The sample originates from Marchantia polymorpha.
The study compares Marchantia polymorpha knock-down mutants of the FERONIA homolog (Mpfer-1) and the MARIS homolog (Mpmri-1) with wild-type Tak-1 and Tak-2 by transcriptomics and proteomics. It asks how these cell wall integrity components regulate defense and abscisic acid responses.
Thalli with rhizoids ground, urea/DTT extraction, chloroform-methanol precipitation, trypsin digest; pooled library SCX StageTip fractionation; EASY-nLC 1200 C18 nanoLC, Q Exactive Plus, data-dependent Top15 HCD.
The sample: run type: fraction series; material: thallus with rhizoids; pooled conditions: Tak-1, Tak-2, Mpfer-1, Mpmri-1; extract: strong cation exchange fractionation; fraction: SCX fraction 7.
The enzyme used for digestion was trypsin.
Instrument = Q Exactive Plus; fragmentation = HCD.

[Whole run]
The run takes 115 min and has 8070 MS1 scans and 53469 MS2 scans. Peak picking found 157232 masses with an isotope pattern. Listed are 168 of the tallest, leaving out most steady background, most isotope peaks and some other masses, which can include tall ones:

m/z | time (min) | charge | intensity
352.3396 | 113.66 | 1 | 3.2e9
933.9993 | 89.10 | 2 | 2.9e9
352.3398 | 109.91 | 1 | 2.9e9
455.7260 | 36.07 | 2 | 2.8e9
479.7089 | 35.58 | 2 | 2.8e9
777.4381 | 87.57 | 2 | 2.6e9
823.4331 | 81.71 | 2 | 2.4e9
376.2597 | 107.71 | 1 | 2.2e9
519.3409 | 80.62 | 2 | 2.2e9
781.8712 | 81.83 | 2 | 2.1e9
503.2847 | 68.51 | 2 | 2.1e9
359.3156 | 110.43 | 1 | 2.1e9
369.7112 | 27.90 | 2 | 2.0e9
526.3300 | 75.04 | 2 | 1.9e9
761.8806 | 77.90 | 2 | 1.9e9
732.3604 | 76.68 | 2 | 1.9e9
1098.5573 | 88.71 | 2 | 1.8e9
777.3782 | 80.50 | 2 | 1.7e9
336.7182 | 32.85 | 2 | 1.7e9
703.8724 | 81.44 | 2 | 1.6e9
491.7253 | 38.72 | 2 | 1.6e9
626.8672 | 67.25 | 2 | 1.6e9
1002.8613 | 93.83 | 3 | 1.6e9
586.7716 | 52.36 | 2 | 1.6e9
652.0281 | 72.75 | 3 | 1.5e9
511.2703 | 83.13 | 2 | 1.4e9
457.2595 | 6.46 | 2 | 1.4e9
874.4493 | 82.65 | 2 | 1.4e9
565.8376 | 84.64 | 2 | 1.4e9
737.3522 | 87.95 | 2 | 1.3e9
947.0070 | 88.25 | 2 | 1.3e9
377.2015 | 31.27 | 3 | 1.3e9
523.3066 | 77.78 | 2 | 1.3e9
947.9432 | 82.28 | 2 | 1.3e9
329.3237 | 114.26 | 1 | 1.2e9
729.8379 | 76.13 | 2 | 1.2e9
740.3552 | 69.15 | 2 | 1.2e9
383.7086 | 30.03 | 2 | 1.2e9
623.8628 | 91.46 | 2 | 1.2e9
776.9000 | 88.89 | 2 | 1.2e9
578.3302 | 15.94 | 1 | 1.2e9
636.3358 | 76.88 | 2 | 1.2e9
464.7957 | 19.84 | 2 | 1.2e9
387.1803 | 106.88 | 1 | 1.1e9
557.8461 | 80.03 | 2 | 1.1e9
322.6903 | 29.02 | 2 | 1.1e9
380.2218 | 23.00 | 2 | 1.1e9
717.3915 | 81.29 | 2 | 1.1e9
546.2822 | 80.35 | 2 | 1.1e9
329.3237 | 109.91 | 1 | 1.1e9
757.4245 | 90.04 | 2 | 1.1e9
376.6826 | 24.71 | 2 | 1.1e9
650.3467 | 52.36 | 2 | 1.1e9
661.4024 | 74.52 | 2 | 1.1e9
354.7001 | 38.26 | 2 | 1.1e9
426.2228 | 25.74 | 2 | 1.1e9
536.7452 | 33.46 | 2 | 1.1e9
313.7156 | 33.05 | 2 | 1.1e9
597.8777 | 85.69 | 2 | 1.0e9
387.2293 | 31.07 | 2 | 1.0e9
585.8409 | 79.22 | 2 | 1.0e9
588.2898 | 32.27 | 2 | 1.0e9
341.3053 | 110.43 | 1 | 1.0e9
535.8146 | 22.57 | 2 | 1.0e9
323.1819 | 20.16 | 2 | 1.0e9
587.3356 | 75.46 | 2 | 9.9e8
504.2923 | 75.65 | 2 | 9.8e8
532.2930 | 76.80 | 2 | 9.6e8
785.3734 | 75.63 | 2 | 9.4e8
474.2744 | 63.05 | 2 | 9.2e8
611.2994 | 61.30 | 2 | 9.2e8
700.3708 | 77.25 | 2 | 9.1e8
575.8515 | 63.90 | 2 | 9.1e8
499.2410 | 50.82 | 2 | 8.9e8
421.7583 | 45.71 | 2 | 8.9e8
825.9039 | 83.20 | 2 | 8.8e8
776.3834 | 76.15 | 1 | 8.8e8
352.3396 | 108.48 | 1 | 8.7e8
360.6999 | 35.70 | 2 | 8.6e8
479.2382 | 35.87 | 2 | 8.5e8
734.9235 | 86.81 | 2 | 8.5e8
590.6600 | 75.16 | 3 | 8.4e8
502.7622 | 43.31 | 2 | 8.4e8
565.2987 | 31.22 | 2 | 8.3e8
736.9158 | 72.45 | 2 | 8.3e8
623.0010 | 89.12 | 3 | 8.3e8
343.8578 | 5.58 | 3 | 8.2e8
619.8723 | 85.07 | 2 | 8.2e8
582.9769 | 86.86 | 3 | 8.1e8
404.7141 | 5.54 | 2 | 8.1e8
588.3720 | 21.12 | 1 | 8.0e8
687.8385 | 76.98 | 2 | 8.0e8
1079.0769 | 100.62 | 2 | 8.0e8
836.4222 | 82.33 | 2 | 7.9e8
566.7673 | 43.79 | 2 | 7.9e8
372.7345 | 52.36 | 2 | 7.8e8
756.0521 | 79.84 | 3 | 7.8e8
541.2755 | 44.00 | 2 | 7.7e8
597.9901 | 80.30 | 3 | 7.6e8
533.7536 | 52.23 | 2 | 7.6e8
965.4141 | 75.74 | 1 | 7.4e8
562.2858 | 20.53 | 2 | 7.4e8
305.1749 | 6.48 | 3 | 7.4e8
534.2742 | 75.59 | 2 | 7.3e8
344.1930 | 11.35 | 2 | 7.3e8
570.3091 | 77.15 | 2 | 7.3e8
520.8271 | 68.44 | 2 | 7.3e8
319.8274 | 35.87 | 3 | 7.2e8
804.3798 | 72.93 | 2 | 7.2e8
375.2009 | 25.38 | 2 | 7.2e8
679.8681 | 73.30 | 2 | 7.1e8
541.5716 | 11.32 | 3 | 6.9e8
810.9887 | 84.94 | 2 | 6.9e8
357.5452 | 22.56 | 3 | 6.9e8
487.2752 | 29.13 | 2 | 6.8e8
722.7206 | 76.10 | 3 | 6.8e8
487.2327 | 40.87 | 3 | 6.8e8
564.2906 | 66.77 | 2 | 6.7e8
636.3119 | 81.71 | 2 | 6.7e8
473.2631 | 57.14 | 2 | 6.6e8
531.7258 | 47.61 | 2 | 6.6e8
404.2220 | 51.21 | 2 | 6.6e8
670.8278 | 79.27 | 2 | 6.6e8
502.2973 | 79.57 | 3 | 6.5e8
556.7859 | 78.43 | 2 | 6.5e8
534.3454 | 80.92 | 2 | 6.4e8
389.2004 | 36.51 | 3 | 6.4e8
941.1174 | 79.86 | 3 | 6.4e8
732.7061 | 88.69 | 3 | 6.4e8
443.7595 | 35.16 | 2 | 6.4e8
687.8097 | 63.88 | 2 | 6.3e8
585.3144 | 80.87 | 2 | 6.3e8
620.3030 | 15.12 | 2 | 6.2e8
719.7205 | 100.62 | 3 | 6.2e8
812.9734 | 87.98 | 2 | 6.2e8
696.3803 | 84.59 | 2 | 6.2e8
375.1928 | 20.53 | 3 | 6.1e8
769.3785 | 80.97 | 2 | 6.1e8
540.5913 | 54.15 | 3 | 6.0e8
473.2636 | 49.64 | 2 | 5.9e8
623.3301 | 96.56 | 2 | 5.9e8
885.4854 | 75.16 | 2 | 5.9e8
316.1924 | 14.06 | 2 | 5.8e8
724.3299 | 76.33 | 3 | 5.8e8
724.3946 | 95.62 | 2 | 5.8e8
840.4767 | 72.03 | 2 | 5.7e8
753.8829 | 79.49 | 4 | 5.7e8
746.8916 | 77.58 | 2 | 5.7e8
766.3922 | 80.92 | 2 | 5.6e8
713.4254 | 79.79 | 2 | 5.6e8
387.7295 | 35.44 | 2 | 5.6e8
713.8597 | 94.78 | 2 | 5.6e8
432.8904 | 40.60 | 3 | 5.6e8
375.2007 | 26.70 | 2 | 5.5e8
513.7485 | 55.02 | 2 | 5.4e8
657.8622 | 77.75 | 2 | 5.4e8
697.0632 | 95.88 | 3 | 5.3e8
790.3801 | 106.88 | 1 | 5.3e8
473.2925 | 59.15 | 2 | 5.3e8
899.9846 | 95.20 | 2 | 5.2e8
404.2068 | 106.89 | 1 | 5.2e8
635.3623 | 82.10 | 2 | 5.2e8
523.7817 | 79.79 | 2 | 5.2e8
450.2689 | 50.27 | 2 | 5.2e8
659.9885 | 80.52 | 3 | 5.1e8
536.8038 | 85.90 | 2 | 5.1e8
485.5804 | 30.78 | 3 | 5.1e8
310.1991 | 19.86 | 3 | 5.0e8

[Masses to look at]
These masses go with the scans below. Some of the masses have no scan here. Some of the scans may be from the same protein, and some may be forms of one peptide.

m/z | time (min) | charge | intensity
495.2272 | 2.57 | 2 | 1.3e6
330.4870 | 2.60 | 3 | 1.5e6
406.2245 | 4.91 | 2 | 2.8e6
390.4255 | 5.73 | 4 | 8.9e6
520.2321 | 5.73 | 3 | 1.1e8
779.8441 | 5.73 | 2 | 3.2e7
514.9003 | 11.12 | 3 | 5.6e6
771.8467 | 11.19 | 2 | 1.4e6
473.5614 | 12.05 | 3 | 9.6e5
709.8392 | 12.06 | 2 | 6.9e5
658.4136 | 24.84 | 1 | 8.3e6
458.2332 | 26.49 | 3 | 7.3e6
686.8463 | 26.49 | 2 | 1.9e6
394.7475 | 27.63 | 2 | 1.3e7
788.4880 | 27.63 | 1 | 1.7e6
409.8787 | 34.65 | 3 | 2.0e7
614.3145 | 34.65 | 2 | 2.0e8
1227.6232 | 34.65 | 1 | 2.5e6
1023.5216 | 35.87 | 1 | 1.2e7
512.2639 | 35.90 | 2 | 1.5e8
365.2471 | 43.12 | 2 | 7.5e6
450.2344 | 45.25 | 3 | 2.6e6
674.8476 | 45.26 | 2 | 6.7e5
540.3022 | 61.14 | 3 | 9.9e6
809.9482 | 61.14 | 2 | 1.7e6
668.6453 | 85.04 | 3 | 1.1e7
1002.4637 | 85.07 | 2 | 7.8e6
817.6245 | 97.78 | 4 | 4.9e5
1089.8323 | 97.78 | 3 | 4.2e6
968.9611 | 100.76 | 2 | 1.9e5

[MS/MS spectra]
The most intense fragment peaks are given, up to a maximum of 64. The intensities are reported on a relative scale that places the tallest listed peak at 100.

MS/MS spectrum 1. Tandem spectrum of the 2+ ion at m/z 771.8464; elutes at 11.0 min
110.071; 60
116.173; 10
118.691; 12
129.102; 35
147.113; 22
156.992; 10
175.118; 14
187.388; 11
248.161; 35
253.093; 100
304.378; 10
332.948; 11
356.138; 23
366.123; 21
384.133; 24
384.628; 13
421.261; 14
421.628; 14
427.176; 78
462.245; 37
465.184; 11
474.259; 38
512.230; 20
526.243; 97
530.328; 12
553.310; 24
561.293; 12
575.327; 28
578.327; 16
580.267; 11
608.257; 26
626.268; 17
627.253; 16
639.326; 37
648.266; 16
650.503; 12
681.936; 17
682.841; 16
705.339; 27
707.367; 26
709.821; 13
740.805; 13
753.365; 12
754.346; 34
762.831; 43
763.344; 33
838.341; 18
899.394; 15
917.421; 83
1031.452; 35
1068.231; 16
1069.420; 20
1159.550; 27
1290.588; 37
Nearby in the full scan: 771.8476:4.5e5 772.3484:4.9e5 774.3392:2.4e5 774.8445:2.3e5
Top candidate: HDMKNPDGSSPETK 99%
Annotation:
mz,ion
110.07,H immonium
129.10,y1-H2O+
147.11,y1+
248.16,y2+
253.09,b2+
356.14,a3+
366.12,b3-H2O+
384.13,b3+
474.26,y4+
512.23,b4+
561.29,y5+
608.26,b5-H2O+
626.27,b5+
648.27,b12++
705.34,y7+
762.83,precursor-H2O++
763.34,precursor-NH3++
838.34,b7+
899.39,y9-H2O+
917.42,y9+
1031.45,y10+
1069.42,b10+
1159.55,y11+
1290.59,y12+

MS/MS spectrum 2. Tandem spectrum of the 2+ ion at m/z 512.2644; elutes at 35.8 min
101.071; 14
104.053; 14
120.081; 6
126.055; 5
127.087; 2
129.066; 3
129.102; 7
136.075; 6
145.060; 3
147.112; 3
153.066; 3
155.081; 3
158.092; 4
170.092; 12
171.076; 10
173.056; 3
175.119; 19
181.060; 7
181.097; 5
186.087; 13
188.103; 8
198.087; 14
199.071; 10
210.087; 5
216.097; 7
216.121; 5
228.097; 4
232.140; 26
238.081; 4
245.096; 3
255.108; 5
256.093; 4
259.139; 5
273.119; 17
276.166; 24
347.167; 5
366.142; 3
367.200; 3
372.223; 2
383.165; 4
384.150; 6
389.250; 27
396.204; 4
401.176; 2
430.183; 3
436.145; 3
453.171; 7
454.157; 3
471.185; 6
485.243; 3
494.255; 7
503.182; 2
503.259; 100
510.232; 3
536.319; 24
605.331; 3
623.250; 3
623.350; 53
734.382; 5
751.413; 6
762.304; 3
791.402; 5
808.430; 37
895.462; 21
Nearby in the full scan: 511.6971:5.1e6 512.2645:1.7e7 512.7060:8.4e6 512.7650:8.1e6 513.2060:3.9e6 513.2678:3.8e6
Top candidate: QSGQSFLTR 99%
Annotation:
mz,ion
101.07,a1+
120.08,F immonium
145.06,SG internal
158.09,y1-NH3+
175.12,y1+
186.09,GQ internal
188.10,a2+
198.09,b2-H2O+
199.07,b2-NH3+
216.10,b2+
255.11,b3-H2O+
256.09,b3-NH3+
259.14,y2-NH3+
273.12,b3+
276.17,y2+
367.20,y6-H2O++
372.22,y3-NH3+
383.17,b4-H2O+
384.15,b4-NH3+
389.25,y3+
396.20,y7-NH3++
401.18,b4+
471.19,b5-NH3+
503.26,precursor-H2O++
536.32,y4+
623.35,y5+
734.38,y6-NH3+
751.41,y6+
791.40,y7-NH3+
808.43,y7+
895.46,y8+

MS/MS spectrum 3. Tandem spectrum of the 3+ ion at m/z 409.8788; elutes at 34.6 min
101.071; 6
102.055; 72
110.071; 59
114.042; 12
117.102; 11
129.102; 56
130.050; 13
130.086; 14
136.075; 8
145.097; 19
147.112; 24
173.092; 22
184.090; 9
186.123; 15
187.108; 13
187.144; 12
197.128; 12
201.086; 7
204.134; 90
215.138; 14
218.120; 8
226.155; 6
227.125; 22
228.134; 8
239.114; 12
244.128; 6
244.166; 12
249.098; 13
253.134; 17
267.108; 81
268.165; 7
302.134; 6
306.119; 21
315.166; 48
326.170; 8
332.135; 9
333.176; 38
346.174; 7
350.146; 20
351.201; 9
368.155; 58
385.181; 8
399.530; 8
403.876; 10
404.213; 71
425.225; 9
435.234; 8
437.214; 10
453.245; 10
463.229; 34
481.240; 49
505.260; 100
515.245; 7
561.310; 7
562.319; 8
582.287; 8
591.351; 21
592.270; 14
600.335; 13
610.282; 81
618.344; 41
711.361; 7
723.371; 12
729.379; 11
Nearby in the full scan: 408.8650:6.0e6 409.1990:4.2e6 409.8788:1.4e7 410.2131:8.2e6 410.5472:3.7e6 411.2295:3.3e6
Top candidate: HETIELTAEGK 99%
Annotation:
mz,ion
102.06,E immonium
110.07,H immonium
129.10,y1-H2O+
130.09,y1-NH3+
145.10,TA-CO internal
147.11,y1+
173.09,TA internal
186.12,y2-H2O+
187.11,y2-NH3+
187.14,TI-CO internal
197.13,TI-H2O internal
201.09,AE internal
204.13,y2+
215.14,TI internal
239.11,a2+
244.13,y5-H2O++
249.10,b2-H2O+
253.13,y5++
267.11,b2+
302.13,TAE internal
315.17,y3-H2O+
333.18,y3+
350.15,b3-H2O+
368.16,b3+
403.88,precursor-H2O+++
404.21,y4+
453.25,a4+
463.23,b4-H2O+
481.24,b4+
505.26,y5+
582.29,a5+
592.27,b5-H2O+
600.34,y6-H2O+
610.28,b5+
618.34,y6+
723.37,b6+
729.38,y7-H2O+

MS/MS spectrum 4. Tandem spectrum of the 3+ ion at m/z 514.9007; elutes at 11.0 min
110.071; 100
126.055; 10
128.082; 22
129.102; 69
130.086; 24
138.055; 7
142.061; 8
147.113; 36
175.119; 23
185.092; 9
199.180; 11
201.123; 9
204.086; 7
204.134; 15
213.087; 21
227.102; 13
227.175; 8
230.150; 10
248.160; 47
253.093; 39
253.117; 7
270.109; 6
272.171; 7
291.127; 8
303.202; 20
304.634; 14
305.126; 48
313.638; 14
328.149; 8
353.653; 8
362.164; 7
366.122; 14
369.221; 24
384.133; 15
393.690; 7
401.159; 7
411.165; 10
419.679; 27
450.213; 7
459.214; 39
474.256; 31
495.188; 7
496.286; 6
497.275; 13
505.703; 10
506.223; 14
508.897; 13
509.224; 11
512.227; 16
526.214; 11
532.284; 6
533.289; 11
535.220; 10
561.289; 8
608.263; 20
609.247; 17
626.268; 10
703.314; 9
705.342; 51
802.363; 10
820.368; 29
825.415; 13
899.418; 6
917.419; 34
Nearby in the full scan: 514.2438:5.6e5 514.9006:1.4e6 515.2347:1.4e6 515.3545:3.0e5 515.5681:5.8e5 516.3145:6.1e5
The same neutral mass as scan 1, in a different charge state and at about the same time. The peaks in common include scan 1's b4+, b5+, y1+, y2+, y4+, y5+, y7+ and y9+.
Top candidate: HDMKNPDGSSPETK 99%
Annotation:
mz,ion
110.07,H immonium
129.10,y1-H2O+
130.09,y1-NH3+
147.11,y1+
185.09,SP internal
213.09,PD internal
227.10,PE internal
230.15,y2-H2O+
248.16,y2+
253.09,b2+
270.11,PDG internal
304.63,b5-H2O++
305.13,b5-NH3++
313.64,b5++
328.15,PET internal
353.65,b6-NH3++
362.16,b6++
366.12,b3-H2O+
384.13,b3+
411.17,b7-NH3++
419.68,b7++
450.21,y9-H2O++
459.21,y9++
474.26,y4+
508.90,precursor-H2O+++
509.22,precursor-NH3+++
512.23,b4+
526.21,b10-H2O++
535.22,b10++
561.29,y5+
608.26,b5-H2O+
609.25,b5-NH3+
626.27,b5+
703.31,y13++
705.34,y7+
802.36,y8-H2O+
820.37,y8+
899.42,y9-H2O+
917.42,y9+

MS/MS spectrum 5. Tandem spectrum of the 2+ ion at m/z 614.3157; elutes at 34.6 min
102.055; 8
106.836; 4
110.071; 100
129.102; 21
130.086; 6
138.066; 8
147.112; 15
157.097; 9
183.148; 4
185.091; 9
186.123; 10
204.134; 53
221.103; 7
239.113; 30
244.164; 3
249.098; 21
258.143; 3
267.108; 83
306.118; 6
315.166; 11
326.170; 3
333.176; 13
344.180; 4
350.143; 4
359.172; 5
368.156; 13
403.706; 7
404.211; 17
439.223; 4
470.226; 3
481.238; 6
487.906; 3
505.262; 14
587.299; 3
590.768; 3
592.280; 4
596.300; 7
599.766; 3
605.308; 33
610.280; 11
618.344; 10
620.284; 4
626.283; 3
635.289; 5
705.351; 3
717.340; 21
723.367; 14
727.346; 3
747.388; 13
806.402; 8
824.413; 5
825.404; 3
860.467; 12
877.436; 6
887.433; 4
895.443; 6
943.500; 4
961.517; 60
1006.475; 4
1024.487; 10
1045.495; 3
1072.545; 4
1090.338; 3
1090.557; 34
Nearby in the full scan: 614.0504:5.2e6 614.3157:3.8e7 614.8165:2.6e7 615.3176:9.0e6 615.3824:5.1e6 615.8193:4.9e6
The same neutral mass as scan 3, at another charge and at about the same time. Shared peaks include that scan's b5+, b6+, y1+, y2+, y3+, y4+, y5+ and y6+.
Top candidate: HETIELTAEGK 99%
Annotation:
mz,ion
102.06,E immonium
110.07,H immonium
129.10,y1-H2O+
130.09,y1-NH3+
147.11,y1+
186.12,y2-H2O+
204.13,y2+
239.11,a2+
249.10,b2-H2O+
267.11,b2+
315.17,y3-H2O+
326.17,ETI-H2O internal
333.18,y3+
344.18,ETI internal
350.14,b3-H2O+
368.16,b3+
403.71,b7-H2O++
404.21,y4+
439.22,b8-H2O++
481.24,b4+
505.26,y5+
605.31,precursor-H2O++
610.28,b5+
618.34,y6+
705.35,b6-H2O+
723.37,b6+
747.39,y7+
806.40,b7-H2O+
824.41,b7+
860.47,y8+
877.44,b8-H2O+
895.44,b8+
943.50,y9-H2O+
961.52,y9+
1006.48,b9-H2O+
1024.49,b9+
1072.55,y10-H2O+
1090.56,y10+

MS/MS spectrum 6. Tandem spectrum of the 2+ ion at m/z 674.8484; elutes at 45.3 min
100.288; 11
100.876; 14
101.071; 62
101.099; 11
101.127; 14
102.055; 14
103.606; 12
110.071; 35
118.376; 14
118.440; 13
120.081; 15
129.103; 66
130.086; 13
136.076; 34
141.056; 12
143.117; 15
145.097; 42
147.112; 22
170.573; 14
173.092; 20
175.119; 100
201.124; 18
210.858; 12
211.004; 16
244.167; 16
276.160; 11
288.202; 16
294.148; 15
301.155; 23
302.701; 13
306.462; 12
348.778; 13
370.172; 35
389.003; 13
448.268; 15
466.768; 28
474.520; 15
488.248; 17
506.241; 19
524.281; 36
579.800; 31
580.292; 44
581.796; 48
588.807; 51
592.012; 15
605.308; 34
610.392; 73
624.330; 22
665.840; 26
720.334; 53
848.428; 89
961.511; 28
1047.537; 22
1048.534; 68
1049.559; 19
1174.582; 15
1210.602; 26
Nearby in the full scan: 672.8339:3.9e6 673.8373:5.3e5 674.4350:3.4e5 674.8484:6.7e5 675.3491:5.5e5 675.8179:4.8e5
Top candidate: TAQSIKDVMAER 99%
Annotation:
mz,ion
101.07,Q immonium
102.06,E immonium
145.10,a2+
173.09,b2+
175.12,y1+
201.12,SI internal
301.16,b3+
370.17,b4-H2O+
506.24,y4+
579.80,y10-H2O++
580.29,y10-NH3++
588.81,y10++
605.31,y5+
624.33,y11++
665.84,precursor-H2O++
720.33,y6+
848.43,y7+
961.51,y8+
1048.53,y9+
1174.58,b11+

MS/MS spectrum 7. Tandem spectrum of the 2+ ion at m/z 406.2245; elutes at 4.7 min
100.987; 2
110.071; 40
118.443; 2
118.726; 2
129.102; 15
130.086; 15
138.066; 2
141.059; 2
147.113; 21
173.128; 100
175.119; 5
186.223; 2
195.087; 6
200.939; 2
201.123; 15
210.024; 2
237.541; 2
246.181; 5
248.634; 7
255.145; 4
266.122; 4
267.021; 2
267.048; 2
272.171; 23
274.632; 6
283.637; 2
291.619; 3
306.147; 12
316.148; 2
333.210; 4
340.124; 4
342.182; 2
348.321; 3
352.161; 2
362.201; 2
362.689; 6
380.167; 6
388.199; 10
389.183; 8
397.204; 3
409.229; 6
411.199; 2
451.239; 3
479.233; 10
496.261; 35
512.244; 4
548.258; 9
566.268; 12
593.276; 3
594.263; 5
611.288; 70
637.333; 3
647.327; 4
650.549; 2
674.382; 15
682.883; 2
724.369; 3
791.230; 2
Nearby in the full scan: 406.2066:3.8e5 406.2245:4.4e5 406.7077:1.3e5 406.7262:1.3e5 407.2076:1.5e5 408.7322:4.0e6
Top candidate: HGANVSVK 99%
Annotation:
mz,ion
110.07,H immonium
129.10,y1-H2O+
130.09,y1-NH3+
147.11,y1+
195.09,b2+
246.18,y2+
266.12,b3+
274.63,b6-H2O++
283.64,b6++
333.21,y3+
380.17,b4+
451.24,a5+
479.23,b5+
548.26,b6-H2O+
566.27,b6+
647.33,b7-H2O+
674.38,y7+

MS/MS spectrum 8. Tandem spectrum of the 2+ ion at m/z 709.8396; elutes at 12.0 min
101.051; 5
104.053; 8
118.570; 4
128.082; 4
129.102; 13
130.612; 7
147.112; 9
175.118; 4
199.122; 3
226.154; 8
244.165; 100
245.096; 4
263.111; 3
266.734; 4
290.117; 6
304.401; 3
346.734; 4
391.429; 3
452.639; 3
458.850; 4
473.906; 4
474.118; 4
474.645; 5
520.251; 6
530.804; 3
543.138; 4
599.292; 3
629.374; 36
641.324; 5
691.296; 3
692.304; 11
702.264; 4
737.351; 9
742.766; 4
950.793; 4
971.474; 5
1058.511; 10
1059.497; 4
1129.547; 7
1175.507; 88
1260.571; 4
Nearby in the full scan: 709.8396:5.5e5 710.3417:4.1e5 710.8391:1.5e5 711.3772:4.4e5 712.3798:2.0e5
Top candidate: SAMASSSRPGQDPK 90%
Annotation:
mz,ion
104.05,M immonium
129.10,y1-H2O+
147.11,y1+
226.15,y2-H2O+
244.17,y2+
290.12,b3+
641.32,y6+
971.47,y9+
1058.51,y10+
1129.55,y11+
1175.51,b12+

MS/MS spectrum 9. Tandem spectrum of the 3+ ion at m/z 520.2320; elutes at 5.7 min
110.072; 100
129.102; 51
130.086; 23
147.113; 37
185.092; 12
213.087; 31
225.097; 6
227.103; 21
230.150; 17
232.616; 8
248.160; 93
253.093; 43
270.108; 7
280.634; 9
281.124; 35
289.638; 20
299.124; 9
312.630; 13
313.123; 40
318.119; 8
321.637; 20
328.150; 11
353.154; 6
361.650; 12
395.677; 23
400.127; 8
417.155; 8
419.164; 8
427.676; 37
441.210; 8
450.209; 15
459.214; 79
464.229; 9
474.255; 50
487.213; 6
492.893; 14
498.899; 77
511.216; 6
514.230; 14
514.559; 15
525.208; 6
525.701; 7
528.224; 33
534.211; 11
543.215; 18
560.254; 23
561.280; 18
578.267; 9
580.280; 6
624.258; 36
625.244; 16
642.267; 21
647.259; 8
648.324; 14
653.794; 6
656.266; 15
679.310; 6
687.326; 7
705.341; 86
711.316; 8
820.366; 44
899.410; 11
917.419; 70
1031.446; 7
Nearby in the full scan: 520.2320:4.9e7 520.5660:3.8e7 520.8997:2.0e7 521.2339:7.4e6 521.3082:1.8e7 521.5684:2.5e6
Against scan 4, the neutral mass is about 15.99 Da heavier. Recurring here: that scan's b2+, y1+, y2+, y4+, y7+, y8+, y9+ and y9++. Moved by the same mass, divided by the ion's charge: that scan's b3+ to 400.13, b4+ to 528.22, b5+ to 642.27, b5++ to 321.64, b7++ to 427.68.
Top candidate: HDM[Oxidation]KNPDGSSPETK 99%
Annotation:
mz,ion
110.07,H immonium
129.10,y1-H2O+
130.09,y1-NH3+
147.11,y1+
185.09,SP internal
213.09,PD internal
225.10,a2+
227.10,PE internal
230.15,y2-H2O+
248.16,y2+
253.09,b2+
270.11,PDG internal
312.63,b5-H2O++
313.12,b5-NH3++
321.64,b5++
328.15,PET internal
361.65,b6-NH3++
400.13,b3+
419.16,b7-NH3++
427.68,b7++
450.21,y9-H2O++
459.21,y9++
474.26,y4+
498.90,precursor-CH4SO+++
514.23,precursor-H2O+++
514.56,precursor-NH3+++
528.22,b4+
534.21,b10-H2O++
543.22,b10++
578.27,b5-CH4SO+
580.28,y11++
624.26,b5-H2O+
625.24,b5-NH3+
642.27,b5+
647.26,b12-H2O++
648.32,y6+
653.79,y12++
656.27,b12++
679.31,y13-CH4SO++
687.33,y7-H2O+
705.34,y7+
711.32,y13++
820.37,y8+
899.41,y9-H2O+
917.42,y9+

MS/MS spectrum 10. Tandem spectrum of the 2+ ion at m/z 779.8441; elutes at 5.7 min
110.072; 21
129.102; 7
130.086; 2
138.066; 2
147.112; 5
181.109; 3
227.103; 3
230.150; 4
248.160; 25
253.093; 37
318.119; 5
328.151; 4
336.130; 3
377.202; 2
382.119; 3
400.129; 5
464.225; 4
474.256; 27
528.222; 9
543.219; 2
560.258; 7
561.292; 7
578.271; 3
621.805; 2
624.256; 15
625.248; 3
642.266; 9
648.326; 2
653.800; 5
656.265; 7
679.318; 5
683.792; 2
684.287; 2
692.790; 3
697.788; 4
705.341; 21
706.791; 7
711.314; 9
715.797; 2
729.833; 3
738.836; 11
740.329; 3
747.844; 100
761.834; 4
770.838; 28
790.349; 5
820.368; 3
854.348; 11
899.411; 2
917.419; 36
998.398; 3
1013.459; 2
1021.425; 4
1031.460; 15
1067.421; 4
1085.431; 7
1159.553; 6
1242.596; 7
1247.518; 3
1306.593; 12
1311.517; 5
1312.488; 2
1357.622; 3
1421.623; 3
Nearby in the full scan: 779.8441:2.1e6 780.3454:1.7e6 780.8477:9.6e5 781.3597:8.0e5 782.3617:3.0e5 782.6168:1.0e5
Same neutral mass as scan 9, in a different charge state and at about the same time. The peaks in common include that scan's y1+, y2+, y4+, y7+, y8+, y9+, y12++ and y13++.
Top candidate: HDM[Oxidation]KNPDGSSPETK 99%
Annotation:
mz,ion
110.07,H immonium
129.10,y1-H2O+
130.09,y1-NH3+
147.11,y1+
227.10,PE internal
230.15,y2-H2O+
248.16,y2+
253.09,b2+
328.15,PET internal
336.13,b3-CH4SO+
377.20,y3+
382.12,b3-H2O+
400.13,b3+
464.23,b4-CH4SO+
474.26,y4+
528.22,b4+
543.22,b10++
561.29,y5+
578.27,b5-CH4SO+
621.81,y12-CH4SO++
624.26,b5-H2O+
642.27,b5+
653.80,y12++
656.27,b12++
679.32,y13-CH4SO++
697.79,b13-H2O++
705.34,y7+
706.79,b13++
711.31,y13++
747.84,precursor-CH4SO++
770.84,precursor-H2O++
790.35,b7-CH4SO+
820.37,y8+
854.35,b7+
899.41,y9-H2O+
917.42,y9+
998.40,b9+
1013.46,y10-H2O+
1031.46,y10+
1067.42,b10-H2O+
1085.43,b10+
1159.55,y11+
1242.60,y12-CH4SO+
1306.59,y12+
1311.52,b12+
1357.62,y13-CH4SO+
1421.62,y13+

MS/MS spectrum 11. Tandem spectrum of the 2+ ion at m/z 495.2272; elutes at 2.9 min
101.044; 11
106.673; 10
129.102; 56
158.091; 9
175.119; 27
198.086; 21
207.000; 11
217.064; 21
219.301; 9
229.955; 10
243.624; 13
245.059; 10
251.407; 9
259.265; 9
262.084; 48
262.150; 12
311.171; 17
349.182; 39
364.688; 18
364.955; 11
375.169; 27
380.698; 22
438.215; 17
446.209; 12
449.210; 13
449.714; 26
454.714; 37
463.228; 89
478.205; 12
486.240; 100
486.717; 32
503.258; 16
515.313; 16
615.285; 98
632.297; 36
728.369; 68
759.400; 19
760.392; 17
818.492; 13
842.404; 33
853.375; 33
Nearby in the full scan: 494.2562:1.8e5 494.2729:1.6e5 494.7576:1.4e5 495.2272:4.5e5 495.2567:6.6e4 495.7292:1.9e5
Top candidate: M[Oxidation]NLEHSSR 99%
Annotation:
mz,ion
158.09,y1-NH3+
175.12,y1+
198.09,b2-CH4SO+
243.62,y4++
245.06,b2-NH3+
262.08,b2+
262.15,y2+
311.17,b3-CH4SO+
349.18,y3+
364.69,y6++
375.17,b3+
463.23,precursor-CH4SO++
486.24,y4+
486.72,precursor-NH3++
615.29,y5+
728.37,y6+
842.40,y7+

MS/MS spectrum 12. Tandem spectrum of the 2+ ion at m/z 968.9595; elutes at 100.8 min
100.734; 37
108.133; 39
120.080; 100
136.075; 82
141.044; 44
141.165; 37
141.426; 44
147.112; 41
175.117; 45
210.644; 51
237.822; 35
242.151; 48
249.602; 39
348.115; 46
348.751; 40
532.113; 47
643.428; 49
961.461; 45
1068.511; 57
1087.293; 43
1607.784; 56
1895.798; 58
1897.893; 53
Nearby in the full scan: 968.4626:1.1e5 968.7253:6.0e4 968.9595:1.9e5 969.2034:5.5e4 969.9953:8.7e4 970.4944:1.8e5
Top candidate: no reliable match

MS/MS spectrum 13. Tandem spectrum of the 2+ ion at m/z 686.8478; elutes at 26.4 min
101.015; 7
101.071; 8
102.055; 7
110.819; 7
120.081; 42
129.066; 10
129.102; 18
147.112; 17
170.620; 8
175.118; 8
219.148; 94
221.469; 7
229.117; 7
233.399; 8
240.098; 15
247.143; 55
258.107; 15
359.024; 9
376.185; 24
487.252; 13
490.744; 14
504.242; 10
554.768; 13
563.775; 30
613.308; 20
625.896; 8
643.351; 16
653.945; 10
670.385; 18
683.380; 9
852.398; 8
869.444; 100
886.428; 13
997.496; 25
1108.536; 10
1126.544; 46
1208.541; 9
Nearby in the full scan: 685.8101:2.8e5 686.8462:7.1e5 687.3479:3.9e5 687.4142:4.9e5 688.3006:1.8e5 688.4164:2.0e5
Top candidate: FVEQPERPNEK 99%
Annotation:
mz,ion
101.07,Q immonium
102.06,E immonium
120.08,F immonium
129.10,y1-H2O+
147.11,y1+
219.15,a2+
229.12,VE internal
240.10,EQ-H2O internal
247.14,b2+
258.11,EQ internal
376.19,b3+
487.25,y4+
490.74,y8-NH3++
504.24,b4+
554.77,y9-H2O++
563.78,y9++
613.31,y10++
643.35,y5+
869.44,y7+
886.43,b7+
997.50,y8+
1108.54,y9-H2O+
1126.54,y9+

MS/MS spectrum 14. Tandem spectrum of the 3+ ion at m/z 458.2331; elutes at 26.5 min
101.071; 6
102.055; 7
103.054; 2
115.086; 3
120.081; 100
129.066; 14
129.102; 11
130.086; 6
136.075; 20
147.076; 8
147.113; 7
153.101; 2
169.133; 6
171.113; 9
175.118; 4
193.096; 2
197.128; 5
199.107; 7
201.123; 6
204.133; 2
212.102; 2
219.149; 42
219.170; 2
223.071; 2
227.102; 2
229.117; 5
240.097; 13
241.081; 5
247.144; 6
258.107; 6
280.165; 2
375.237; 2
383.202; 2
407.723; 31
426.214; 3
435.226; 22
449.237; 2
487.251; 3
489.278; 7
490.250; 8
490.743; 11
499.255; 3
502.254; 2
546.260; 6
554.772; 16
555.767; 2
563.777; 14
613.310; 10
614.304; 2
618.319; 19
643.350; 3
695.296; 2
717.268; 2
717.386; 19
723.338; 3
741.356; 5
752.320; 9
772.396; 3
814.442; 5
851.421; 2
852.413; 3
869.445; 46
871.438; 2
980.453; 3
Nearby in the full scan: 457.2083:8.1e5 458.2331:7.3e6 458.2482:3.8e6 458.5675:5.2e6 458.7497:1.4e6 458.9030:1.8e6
Same neutral mass as scan 13, in a different charge state and at about the same time. The peaks in common include scan 13's b2+, y1+, y4+, y5+, y7+, y9++ and y10++.
Top candidate: FVEQPERPNEK 99%
Annotation:
mz,ion
101.07,Q immonium
102.06,E immonium
120.08,F immonium
129.10,y1-H2O+
130.09,y1-NH3+
147.11,y1+
201.12,VE-CO internal
212.10,PN internal
219.15,a2+
227.10,PE internal
229.12,VE internal
240.10,EQ-H2O internal
247.14,b2+
258.11,EQ internal
383.20,PER internal
435.23,y7++
487.25,y4+
490.25,y8-H2O++
490.74,y8-NH3++
499.26,y8++
554.77,y9-H2O++
563.78,y9++
613.31,y10++
643.35,y5+
723.34,PERPNE internal
772.40,y6+
852.41,y7-NH3+
869.45,y7+
Probably mixed in: TPVENSLR [z=2] - y1+ 175.12, b2+ 199.11, y3+ 375.24, y4+ 489.28, y5+ 618.32, y6+ 717.39, y7+ 814.44

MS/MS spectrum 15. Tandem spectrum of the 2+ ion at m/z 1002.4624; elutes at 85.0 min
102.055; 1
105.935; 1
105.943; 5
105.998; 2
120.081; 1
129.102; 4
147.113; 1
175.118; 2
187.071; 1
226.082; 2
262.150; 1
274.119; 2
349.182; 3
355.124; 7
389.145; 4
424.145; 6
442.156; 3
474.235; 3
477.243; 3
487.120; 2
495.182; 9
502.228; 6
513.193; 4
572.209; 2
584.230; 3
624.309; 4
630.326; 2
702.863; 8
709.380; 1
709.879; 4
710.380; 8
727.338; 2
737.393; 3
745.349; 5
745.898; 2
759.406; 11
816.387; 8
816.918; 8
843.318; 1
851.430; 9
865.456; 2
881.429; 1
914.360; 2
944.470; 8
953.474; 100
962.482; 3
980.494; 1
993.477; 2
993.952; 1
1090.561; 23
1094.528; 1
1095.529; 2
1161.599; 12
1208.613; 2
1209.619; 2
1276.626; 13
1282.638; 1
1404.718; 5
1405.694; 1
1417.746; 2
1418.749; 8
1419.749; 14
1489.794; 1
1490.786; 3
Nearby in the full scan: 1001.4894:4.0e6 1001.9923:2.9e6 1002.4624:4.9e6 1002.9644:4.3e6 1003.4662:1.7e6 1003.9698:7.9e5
Top candidate: GFS[Phospho]DIKDAPQQLFQSSR 99%
Annotation:
mz,ion
120.08,F immonium
175.12,y1+
187.07,DA internal
262.15,y2+
274.12,b3-H3PO4+
349.18,y3+
389.15,b4-H3PO4+
477.24,y4+
487.12,b4+
502.23,b5-H3PO4+
624.31,y5+
630.33,b6-H3PO4+
702.86,y12++
737.39,y6+
745.35,b7-H3PO4+
759.41,y13++
816.39,b8-H3PO4+
816.92,y14++
851.43,y15-H3PO4++
865.46,y7+
914.36,b8+
953.47,precursor-H3PO4++
993.95,precursor-NH3++
1090.56,y9+
1161.60,y10+
1276.63,y11+
1282.64,b12-H3PO4+
1404.72,y12+

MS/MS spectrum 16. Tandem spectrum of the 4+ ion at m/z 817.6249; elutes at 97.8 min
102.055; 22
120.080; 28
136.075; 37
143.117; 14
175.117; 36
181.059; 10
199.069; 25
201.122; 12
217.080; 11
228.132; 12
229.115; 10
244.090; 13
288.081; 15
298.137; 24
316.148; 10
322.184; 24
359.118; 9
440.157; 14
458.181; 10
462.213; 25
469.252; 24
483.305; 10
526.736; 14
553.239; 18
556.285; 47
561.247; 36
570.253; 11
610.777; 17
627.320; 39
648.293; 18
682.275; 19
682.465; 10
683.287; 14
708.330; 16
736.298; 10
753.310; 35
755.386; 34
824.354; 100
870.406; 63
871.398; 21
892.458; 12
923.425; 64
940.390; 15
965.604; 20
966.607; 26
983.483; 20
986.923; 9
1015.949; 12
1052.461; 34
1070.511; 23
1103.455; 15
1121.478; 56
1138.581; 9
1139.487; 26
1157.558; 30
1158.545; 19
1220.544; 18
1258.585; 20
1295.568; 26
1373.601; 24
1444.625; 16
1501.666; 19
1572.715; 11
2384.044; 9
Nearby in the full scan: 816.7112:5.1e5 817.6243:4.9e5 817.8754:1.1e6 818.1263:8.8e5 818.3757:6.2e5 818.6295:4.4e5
Top candidate: [Acetyl]-MEHIEAAVESVGLGDDAGADTSSLDQASFFR 99%
Annotation:
mz,ion
102.06,E immonium
120.08,F immonium
175.12,y1+
199.07,ES-H2O internal
201.12,SL internal
217.08,ES internal
228.13,GLG internal
229.12,VE internal
244.09,DQ internal
288.08,GDD internal
298.14,VES-H2O internal
316.15,VES internal
322.18,y2+
359.12,GDDA internal
440.16,b3+
462.21,b8++
469.25,y3+
526.74,b9++
553.24,b4+
556.29,y4+
561.25,b10-H2O++
570.25,b10++
610.78,b11-H2O++
627.32,y5+
648.29,b12++
682.28,b5+
753.31,b6+
755.39,y6+
824.35,b7+
870.41,y7+
923.43,b8+
983.48,y8+
986.92,y19++
1052.46,b9+
1070.51,y9+
1121.48,b10-H2O+
1139.49,b10+
1157.56,y10+
1220.54,b11-H2O+
1258.59,y11+
1295.57,b12+
1373.60,y12+
1501.67,y14+
1572.72,y15+

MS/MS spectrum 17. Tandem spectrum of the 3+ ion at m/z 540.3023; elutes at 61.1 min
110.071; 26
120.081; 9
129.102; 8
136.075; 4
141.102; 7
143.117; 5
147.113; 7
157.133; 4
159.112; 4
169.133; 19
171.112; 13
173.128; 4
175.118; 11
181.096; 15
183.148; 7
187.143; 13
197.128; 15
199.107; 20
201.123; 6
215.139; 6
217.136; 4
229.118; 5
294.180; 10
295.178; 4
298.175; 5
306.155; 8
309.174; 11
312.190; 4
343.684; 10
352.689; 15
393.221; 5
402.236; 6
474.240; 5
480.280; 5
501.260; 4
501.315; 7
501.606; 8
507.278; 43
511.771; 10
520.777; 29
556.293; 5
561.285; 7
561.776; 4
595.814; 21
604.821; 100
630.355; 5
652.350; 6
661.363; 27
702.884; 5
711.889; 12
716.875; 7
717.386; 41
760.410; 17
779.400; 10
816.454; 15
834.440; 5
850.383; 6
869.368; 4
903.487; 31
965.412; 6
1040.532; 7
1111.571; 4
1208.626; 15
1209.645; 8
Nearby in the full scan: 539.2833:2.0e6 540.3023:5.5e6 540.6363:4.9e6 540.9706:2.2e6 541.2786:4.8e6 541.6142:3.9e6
Top candidate: VPTIPAHSVSEVVQR 99%
Annotation:
mz,ion
110.07,H immonium
169.13,a2+
171.11,PT-CO internal
175.12,y1+
181.10,PT-H2O internal
187.14,TI-CO internal
197.13,b2+
199.11,PT internal
201.12,EV-CO internal
215.14,TI internal
229.12,EV internal
294.18,PTI-H2O internal
298.18,b3+
306.16,PAH internal
312.19,PTI internal
393.22,b8-H2O++
480.28,PTIPA internal
501.32,y4+
507.28,y14+++
511.77,y9-H2O++
520.78,y9++
556.29,y10++
595.81,y11-H2O++
604.82,y11++
630.36,y5+
652.35,y12-H2O++
661.36,y12++
702.88,y13-H2O++
711.89,y13++
717.39,y6+
760.41,y14++
816.45,y7+
903.49,y8+
1111.57,y10+
1208.63,y11+

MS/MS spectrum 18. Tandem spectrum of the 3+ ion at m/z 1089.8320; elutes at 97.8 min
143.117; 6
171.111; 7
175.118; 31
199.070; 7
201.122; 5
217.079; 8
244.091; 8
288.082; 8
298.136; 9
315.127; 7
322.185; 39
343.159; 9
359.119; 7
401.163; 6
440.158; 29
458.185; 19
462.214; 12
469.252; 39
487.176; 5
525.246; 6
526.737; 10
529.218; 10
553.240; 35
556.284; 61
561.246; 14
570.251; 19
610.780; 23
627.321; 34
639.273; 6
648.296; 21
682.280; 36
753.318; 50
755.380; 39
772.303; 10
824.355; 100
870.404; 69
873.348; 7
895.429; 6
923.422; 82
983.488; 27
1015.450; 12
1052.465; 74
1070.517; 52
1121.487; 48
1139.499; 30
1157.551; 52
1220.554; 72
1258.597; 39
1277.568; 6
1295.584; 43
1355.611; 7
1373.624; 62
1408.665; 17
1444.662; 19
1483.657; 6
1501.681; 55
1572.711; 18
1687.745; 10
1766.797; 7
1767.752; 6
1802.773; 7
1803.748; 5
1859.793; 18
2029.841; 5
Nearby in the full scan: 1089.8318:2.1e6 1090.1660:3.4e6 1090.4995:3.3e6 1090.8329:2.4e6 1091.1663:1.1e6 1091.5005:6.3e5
Same neutral mass as scan 16, at another charge and at about the same time. Recurring here: scan 16's y7+, y8+, y9+, y10+, y11+, y12+, y14+ and y15+.
Top candidate: [Acetyl]-MEHIEAAVESVGLGDDAGADTSSLDQASFFR 99%
Annotation:
mz,ion
143.12,AV-CO internal
171.11,AV internal
175.12,y1+
199.07,ES-H2O internal
201.12,SL internal
217.08,ES internal
244.09,DQ internal
288.08,GDD internal
315.13,DQA internal
322.19,y2+
343.16,GLGD internal
359.12,GDDA internal
401.16,LGDD internal
440.16,b3+
462.21,b8++
469.25,y3+
525.25,a4+
526.74,b9++
553.24,b4+
556.28,y4+
561.25,b10-H2O++
570.25,b10++
610.78,b11-H2O++
627.32,y5+
648.30,b12++
682.28,b5+
753.32,b6+
755.38,y6+
824.36,b7+
870.40,y7+
895.43,a8+
923.42,b8+
983.49,y8+
1015.45,y20++
1052.47,b9+
1070.52,y9+
1121.49,b10-H2O+
1139.50,b10+
1157.55,y10+
1220.55,b11-H2O+
1258.60,y11+
1277.57,b12-H2O+
1295.58,b12+
1355.61,y12-H2O+
1373.62,y12+
1408.67,b13+
1444.66,y13+
1501.68,y14+
1572.71,y15+
1687.75,y16+
1802.77,y17+
1859.79,y18+

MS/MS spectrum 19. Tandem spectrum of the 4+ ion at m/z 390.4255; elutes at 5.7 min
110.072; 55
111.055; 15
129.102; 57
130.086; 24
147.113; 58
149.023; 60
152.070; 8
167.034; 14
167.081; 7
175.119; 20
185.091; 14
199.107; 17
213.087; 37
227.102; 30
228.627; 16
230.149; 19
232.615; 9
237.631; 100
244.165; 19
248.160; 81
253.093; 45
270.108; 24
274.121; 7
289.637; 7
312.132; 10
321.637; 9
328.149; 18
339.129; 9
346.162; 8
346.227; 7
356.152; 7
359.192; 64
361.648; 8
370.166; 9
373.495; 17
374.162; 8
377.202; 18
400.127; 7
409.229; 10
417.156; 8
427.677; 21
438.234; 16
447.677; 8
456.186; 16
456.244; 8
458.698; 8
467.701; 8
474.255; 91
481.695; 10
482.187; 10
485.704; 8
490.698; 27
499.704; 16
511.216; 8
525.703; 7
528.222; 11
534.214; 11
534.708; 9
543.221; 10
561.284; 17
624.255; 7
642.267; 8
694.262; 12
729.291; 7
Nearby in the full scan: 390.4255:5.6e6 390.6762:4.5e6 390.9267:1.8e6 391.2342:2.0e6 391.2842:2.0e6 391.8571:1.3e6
Same neutral mass as scan 10, in a different charge state and at about the same time. Recurring here: that scan's b4+, b5+, b10++, y1+, y2+, y3+, y4+ and y5+.
Top candidate: HDM[Oxidation]KNPDGSSPETK 99%
Annotation:
mz,ion
110.07,H immonium
129.10,y1-H2O+
130.09,y1-NH3+
147.11,y1+
167.08,SP-H2O internal
185.09,SP internal
199.11,PE-CO internal
213.09,PD internal
227.10,PE internal
228.63,y4-H2O++
230.15,y2-H2O+
237.63,y4++
248.16,y2+
253.09,b2+
270.11,PDG internal
321.64,b5++
328.15,PET internal
359.19,y3-H2O+
361.65,b6-NH3++
370.17,b6++
377.20,y3+
400.13,b3+
427.68,b7++
447.68,b8-NH3++
456.19,b8++
456.24,y4-H2O+
474.26,y4+
490.70,b9-H2O++
499.70,b9++
528.22,b4+
534.21,b10-H2O++
534.71,b10-NH3++
543.22,b10++
561.28,y5+
624.26,b5-H2O+
642.27,b5+

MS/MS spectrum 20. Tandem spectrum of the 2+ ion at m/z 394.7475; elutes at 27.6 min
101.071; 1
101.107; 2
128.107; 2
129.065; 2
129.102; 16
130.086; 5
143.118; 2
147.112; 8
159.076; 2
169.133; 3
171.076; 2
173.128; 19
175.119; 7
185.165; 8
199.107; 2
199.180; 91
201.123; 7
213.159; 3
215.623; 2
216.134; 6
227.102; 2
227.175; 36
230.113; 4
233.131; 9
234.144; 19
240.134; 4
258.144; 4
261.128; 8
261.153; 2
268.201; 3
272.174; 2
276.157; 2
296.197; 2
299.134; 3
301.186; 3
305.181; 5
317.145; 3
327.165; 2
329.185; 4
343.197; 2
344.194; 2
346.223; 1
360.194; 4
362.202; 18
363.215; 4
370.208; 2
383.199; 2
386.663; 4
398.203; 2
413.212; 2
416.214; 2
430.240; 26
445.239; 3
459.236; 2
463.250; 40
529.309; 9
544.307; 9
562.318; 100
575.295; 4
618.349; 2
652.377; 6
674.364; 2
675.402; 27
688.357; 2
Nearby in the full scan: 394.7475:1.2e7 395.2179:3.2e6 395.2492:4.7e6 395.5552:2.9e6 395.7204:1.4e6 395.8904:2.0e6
Top candidate: LLVTGASK 99%
Annotation:
mz,ion
101.07,GA-CO internal
101.11,K immonium
129.07,GA internal
129.10,y1-H2O+
130.09,y1-NH3+
147.11,y1+
159.08,TG internal
173.13,VT-CO internal
185.17,LV-CO internal
199.18,a2+
201.12,VT internal
213.16,LV internal
216.13,y2-H2O+
227.18,b2+
230.11,TGA internal
234.14,y2+
240.13,VTG-H2O internal
258.14,VTG internal
305.18,y3+
317.15,TGAS internal
344.19,y4-H2O+
362.20,y4+
445.24,y5-H2O+
463.25,y5+
544.31,y6-H2O+
562.32,y6+
675.40,y7+

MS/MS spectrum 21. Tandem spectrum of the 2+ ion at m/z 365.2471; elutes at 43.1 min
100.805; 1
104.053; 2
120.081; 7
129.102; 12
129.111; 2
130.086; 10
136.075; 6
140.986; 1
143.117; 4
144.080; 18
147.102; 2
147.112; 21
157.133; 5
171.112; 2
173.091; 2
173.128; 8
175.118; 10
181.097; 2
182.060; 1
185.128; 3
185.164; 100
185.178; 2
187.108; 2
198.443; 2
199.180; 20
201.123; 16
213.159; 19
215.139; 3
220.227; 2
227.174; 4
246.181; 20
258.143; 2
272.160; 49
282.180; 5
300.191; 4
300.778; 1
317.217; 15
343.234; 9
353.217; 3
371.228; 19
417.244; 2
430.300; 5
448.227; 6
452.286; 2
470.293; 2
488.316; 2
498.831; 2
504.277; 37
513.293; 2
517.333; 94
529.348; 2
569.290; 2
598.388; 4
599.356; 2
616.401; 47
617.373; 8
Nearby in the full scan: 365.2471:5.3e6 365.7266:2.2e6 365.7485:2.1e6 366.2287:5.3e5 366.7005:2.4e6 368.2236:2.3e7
Top candidate: IVSLAVK 99%
Annotation:
mz,ion
129.10,y1-H2O+
130.09,y1-NH3+
143.12,AV-CO internal
147.11,y1+
157.13,LA-CO internal
171.11,AV internal
173.13,SL-CO internal
185.13,LA internal
185.16,a2+
187.11,VS internal
201.12,SL internal
213.16,b2+
246.18,y2+
272.16,SLA internal
282.18,b3-H2O+
300.19,b3+
317.22,y3+
371.23,VSLA internal
430.30,y4+
517.33,y5+
598.39,y6-H2O+
616.40,y6+

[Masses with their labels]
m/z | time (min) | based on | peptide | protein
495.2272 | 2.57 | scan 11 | M[Oxidation]NLEHSSR | BTB domain-containing protein (A0A176WCP3)
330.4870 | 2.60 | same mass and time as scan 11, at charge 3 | M[Oxidation]NLEHSSR | BTB domain-containing protein (A0A176WCP3)
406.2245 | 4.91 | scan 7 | HGANVSVK | BTB domain-containing protein (A0A176WCP3)
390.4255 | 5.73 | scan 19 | HDM[Oxidation]KNPDGSSPETK | BTB domain-containing protein (A0A176WCP3)
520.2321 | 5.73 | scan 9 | HDM[Oxidation]KNPDGSSPETK | BTB domain-containing protein (A0A176WCP3)
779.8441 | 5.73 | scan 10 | HDM[Oxidation]KNPDGSSPETK | BTB domain-containing protein (A0A176WCP3)
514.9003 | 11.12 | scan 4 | HDMKNPDGSSPETK | BTB domain-containing protein (A0A176WCP3)
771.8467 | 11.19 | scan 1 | HDMKNPDGSSPETK | BTB domain-containing protein (A0A176WCP3)
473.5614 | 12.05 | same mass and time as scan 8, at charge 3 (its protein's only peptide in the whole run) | SAMASSSRPGQDPK | Uncharacterized protein (A0A176W4M2) (rests on one peptide)
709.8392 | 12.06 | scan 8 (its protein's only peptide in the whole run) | SAMASSSRPGQDPK | Uncharacterized protein (A0A176W4M2) (rests on one peptide)
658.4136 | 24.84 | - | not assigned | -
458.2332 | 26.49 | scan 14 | FVEQPERPNEK | MSP domain-containing protein (A0A176VWD1)
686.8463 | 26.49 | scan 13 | FVEQPERPNEK | MSP domain-containing protein (A0A176VWD1)
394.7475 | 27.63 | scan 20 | LLVTGASK | BTB domain-containing protein (A0A176WCP3)
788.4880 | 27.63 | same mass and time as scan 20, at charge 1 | LLVTGASK | BTB domain-containing protein (A0A176WCP3)
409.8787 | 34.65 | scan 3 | HETIELTAEGK | BTB domain-containing protein (A0A176WCP3)
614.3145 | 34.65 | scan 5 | HETIELTAEGK | BTB domain-containing protein (A0A176WCP3)
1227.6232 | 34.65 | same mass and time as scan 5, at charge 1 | HETIELTAEGK | BTB domain-containing protein (A0A176WCP3)
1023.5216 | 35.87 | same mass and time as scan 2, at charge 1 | QSGQSFLTR | BTB domain-containing protein (A0A176WCP3)
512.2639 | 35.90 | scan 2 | QSGQSFLTR | BTB domain-containing protein (A0A176WCP3)
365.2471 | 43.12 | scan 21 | IVSLAVK | MSP domain-containing protein (A0A176VWD1)
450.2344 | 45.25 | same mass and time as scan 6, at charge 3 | TAQSIKDVMAER | BTB domain-containing protein (A0A176WCP3)
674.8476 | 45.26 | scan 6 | TAQSIKDVMAER | BTB domain-containing protein (A0A176WCP3)
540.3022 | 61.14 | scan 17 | VPTIPAHSVSEVVQR | BTB domain-containing protein (A0A176WCP3)
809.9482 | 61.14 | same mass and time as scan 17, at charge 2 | VPTIPAHSVSEVVQR | BTB domain-containing protein (A0A176WCP3)
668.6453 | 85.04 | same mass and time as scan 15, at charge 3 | GFS[Phospho]DIKDAPQQLFQSSR | BTB domain-containing protein (A0A176WCP3)
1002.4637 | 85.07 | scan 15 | GFS[Phospho]DIKDAPQQLFQSSR | BTB domain-containing protein (A0A176WCP3)
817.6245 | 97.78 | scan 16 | [Acetyl]-MEHIEAAVESVGLGDDAGADTSSLDQASFFR | BTB domain-containing protein (A0A176WCP3)
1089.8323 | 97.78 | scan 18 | [Acetyl]-MEHIEAAVESVGLGDDAGADTSSLDQASFFR | BTB domain-containing protein (A0A176WCP3)
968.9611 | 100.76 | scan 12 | not assigned | -

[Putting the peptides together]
- Scans 1, 2, 3, 4, 5, 6, 7, 9, 10, 11, 15, 16, 17, 18, 19 and 20: 10 peptides of BTB domain-containing protein (AXG93_773s1250, A0A176WCP3). These scans cover residues 1-31, 120-127, 142-155, 207-221, 232-242, 249-256, 260-267 and 348-385 of its 389 residues.
- Scans 13, 14 and 21: 2 peptides of MSP domain-containing protein (AXG93_1615s1080, A0A176VWD1). These scans cover residues 139-149 and 157-163 of its 296 residues.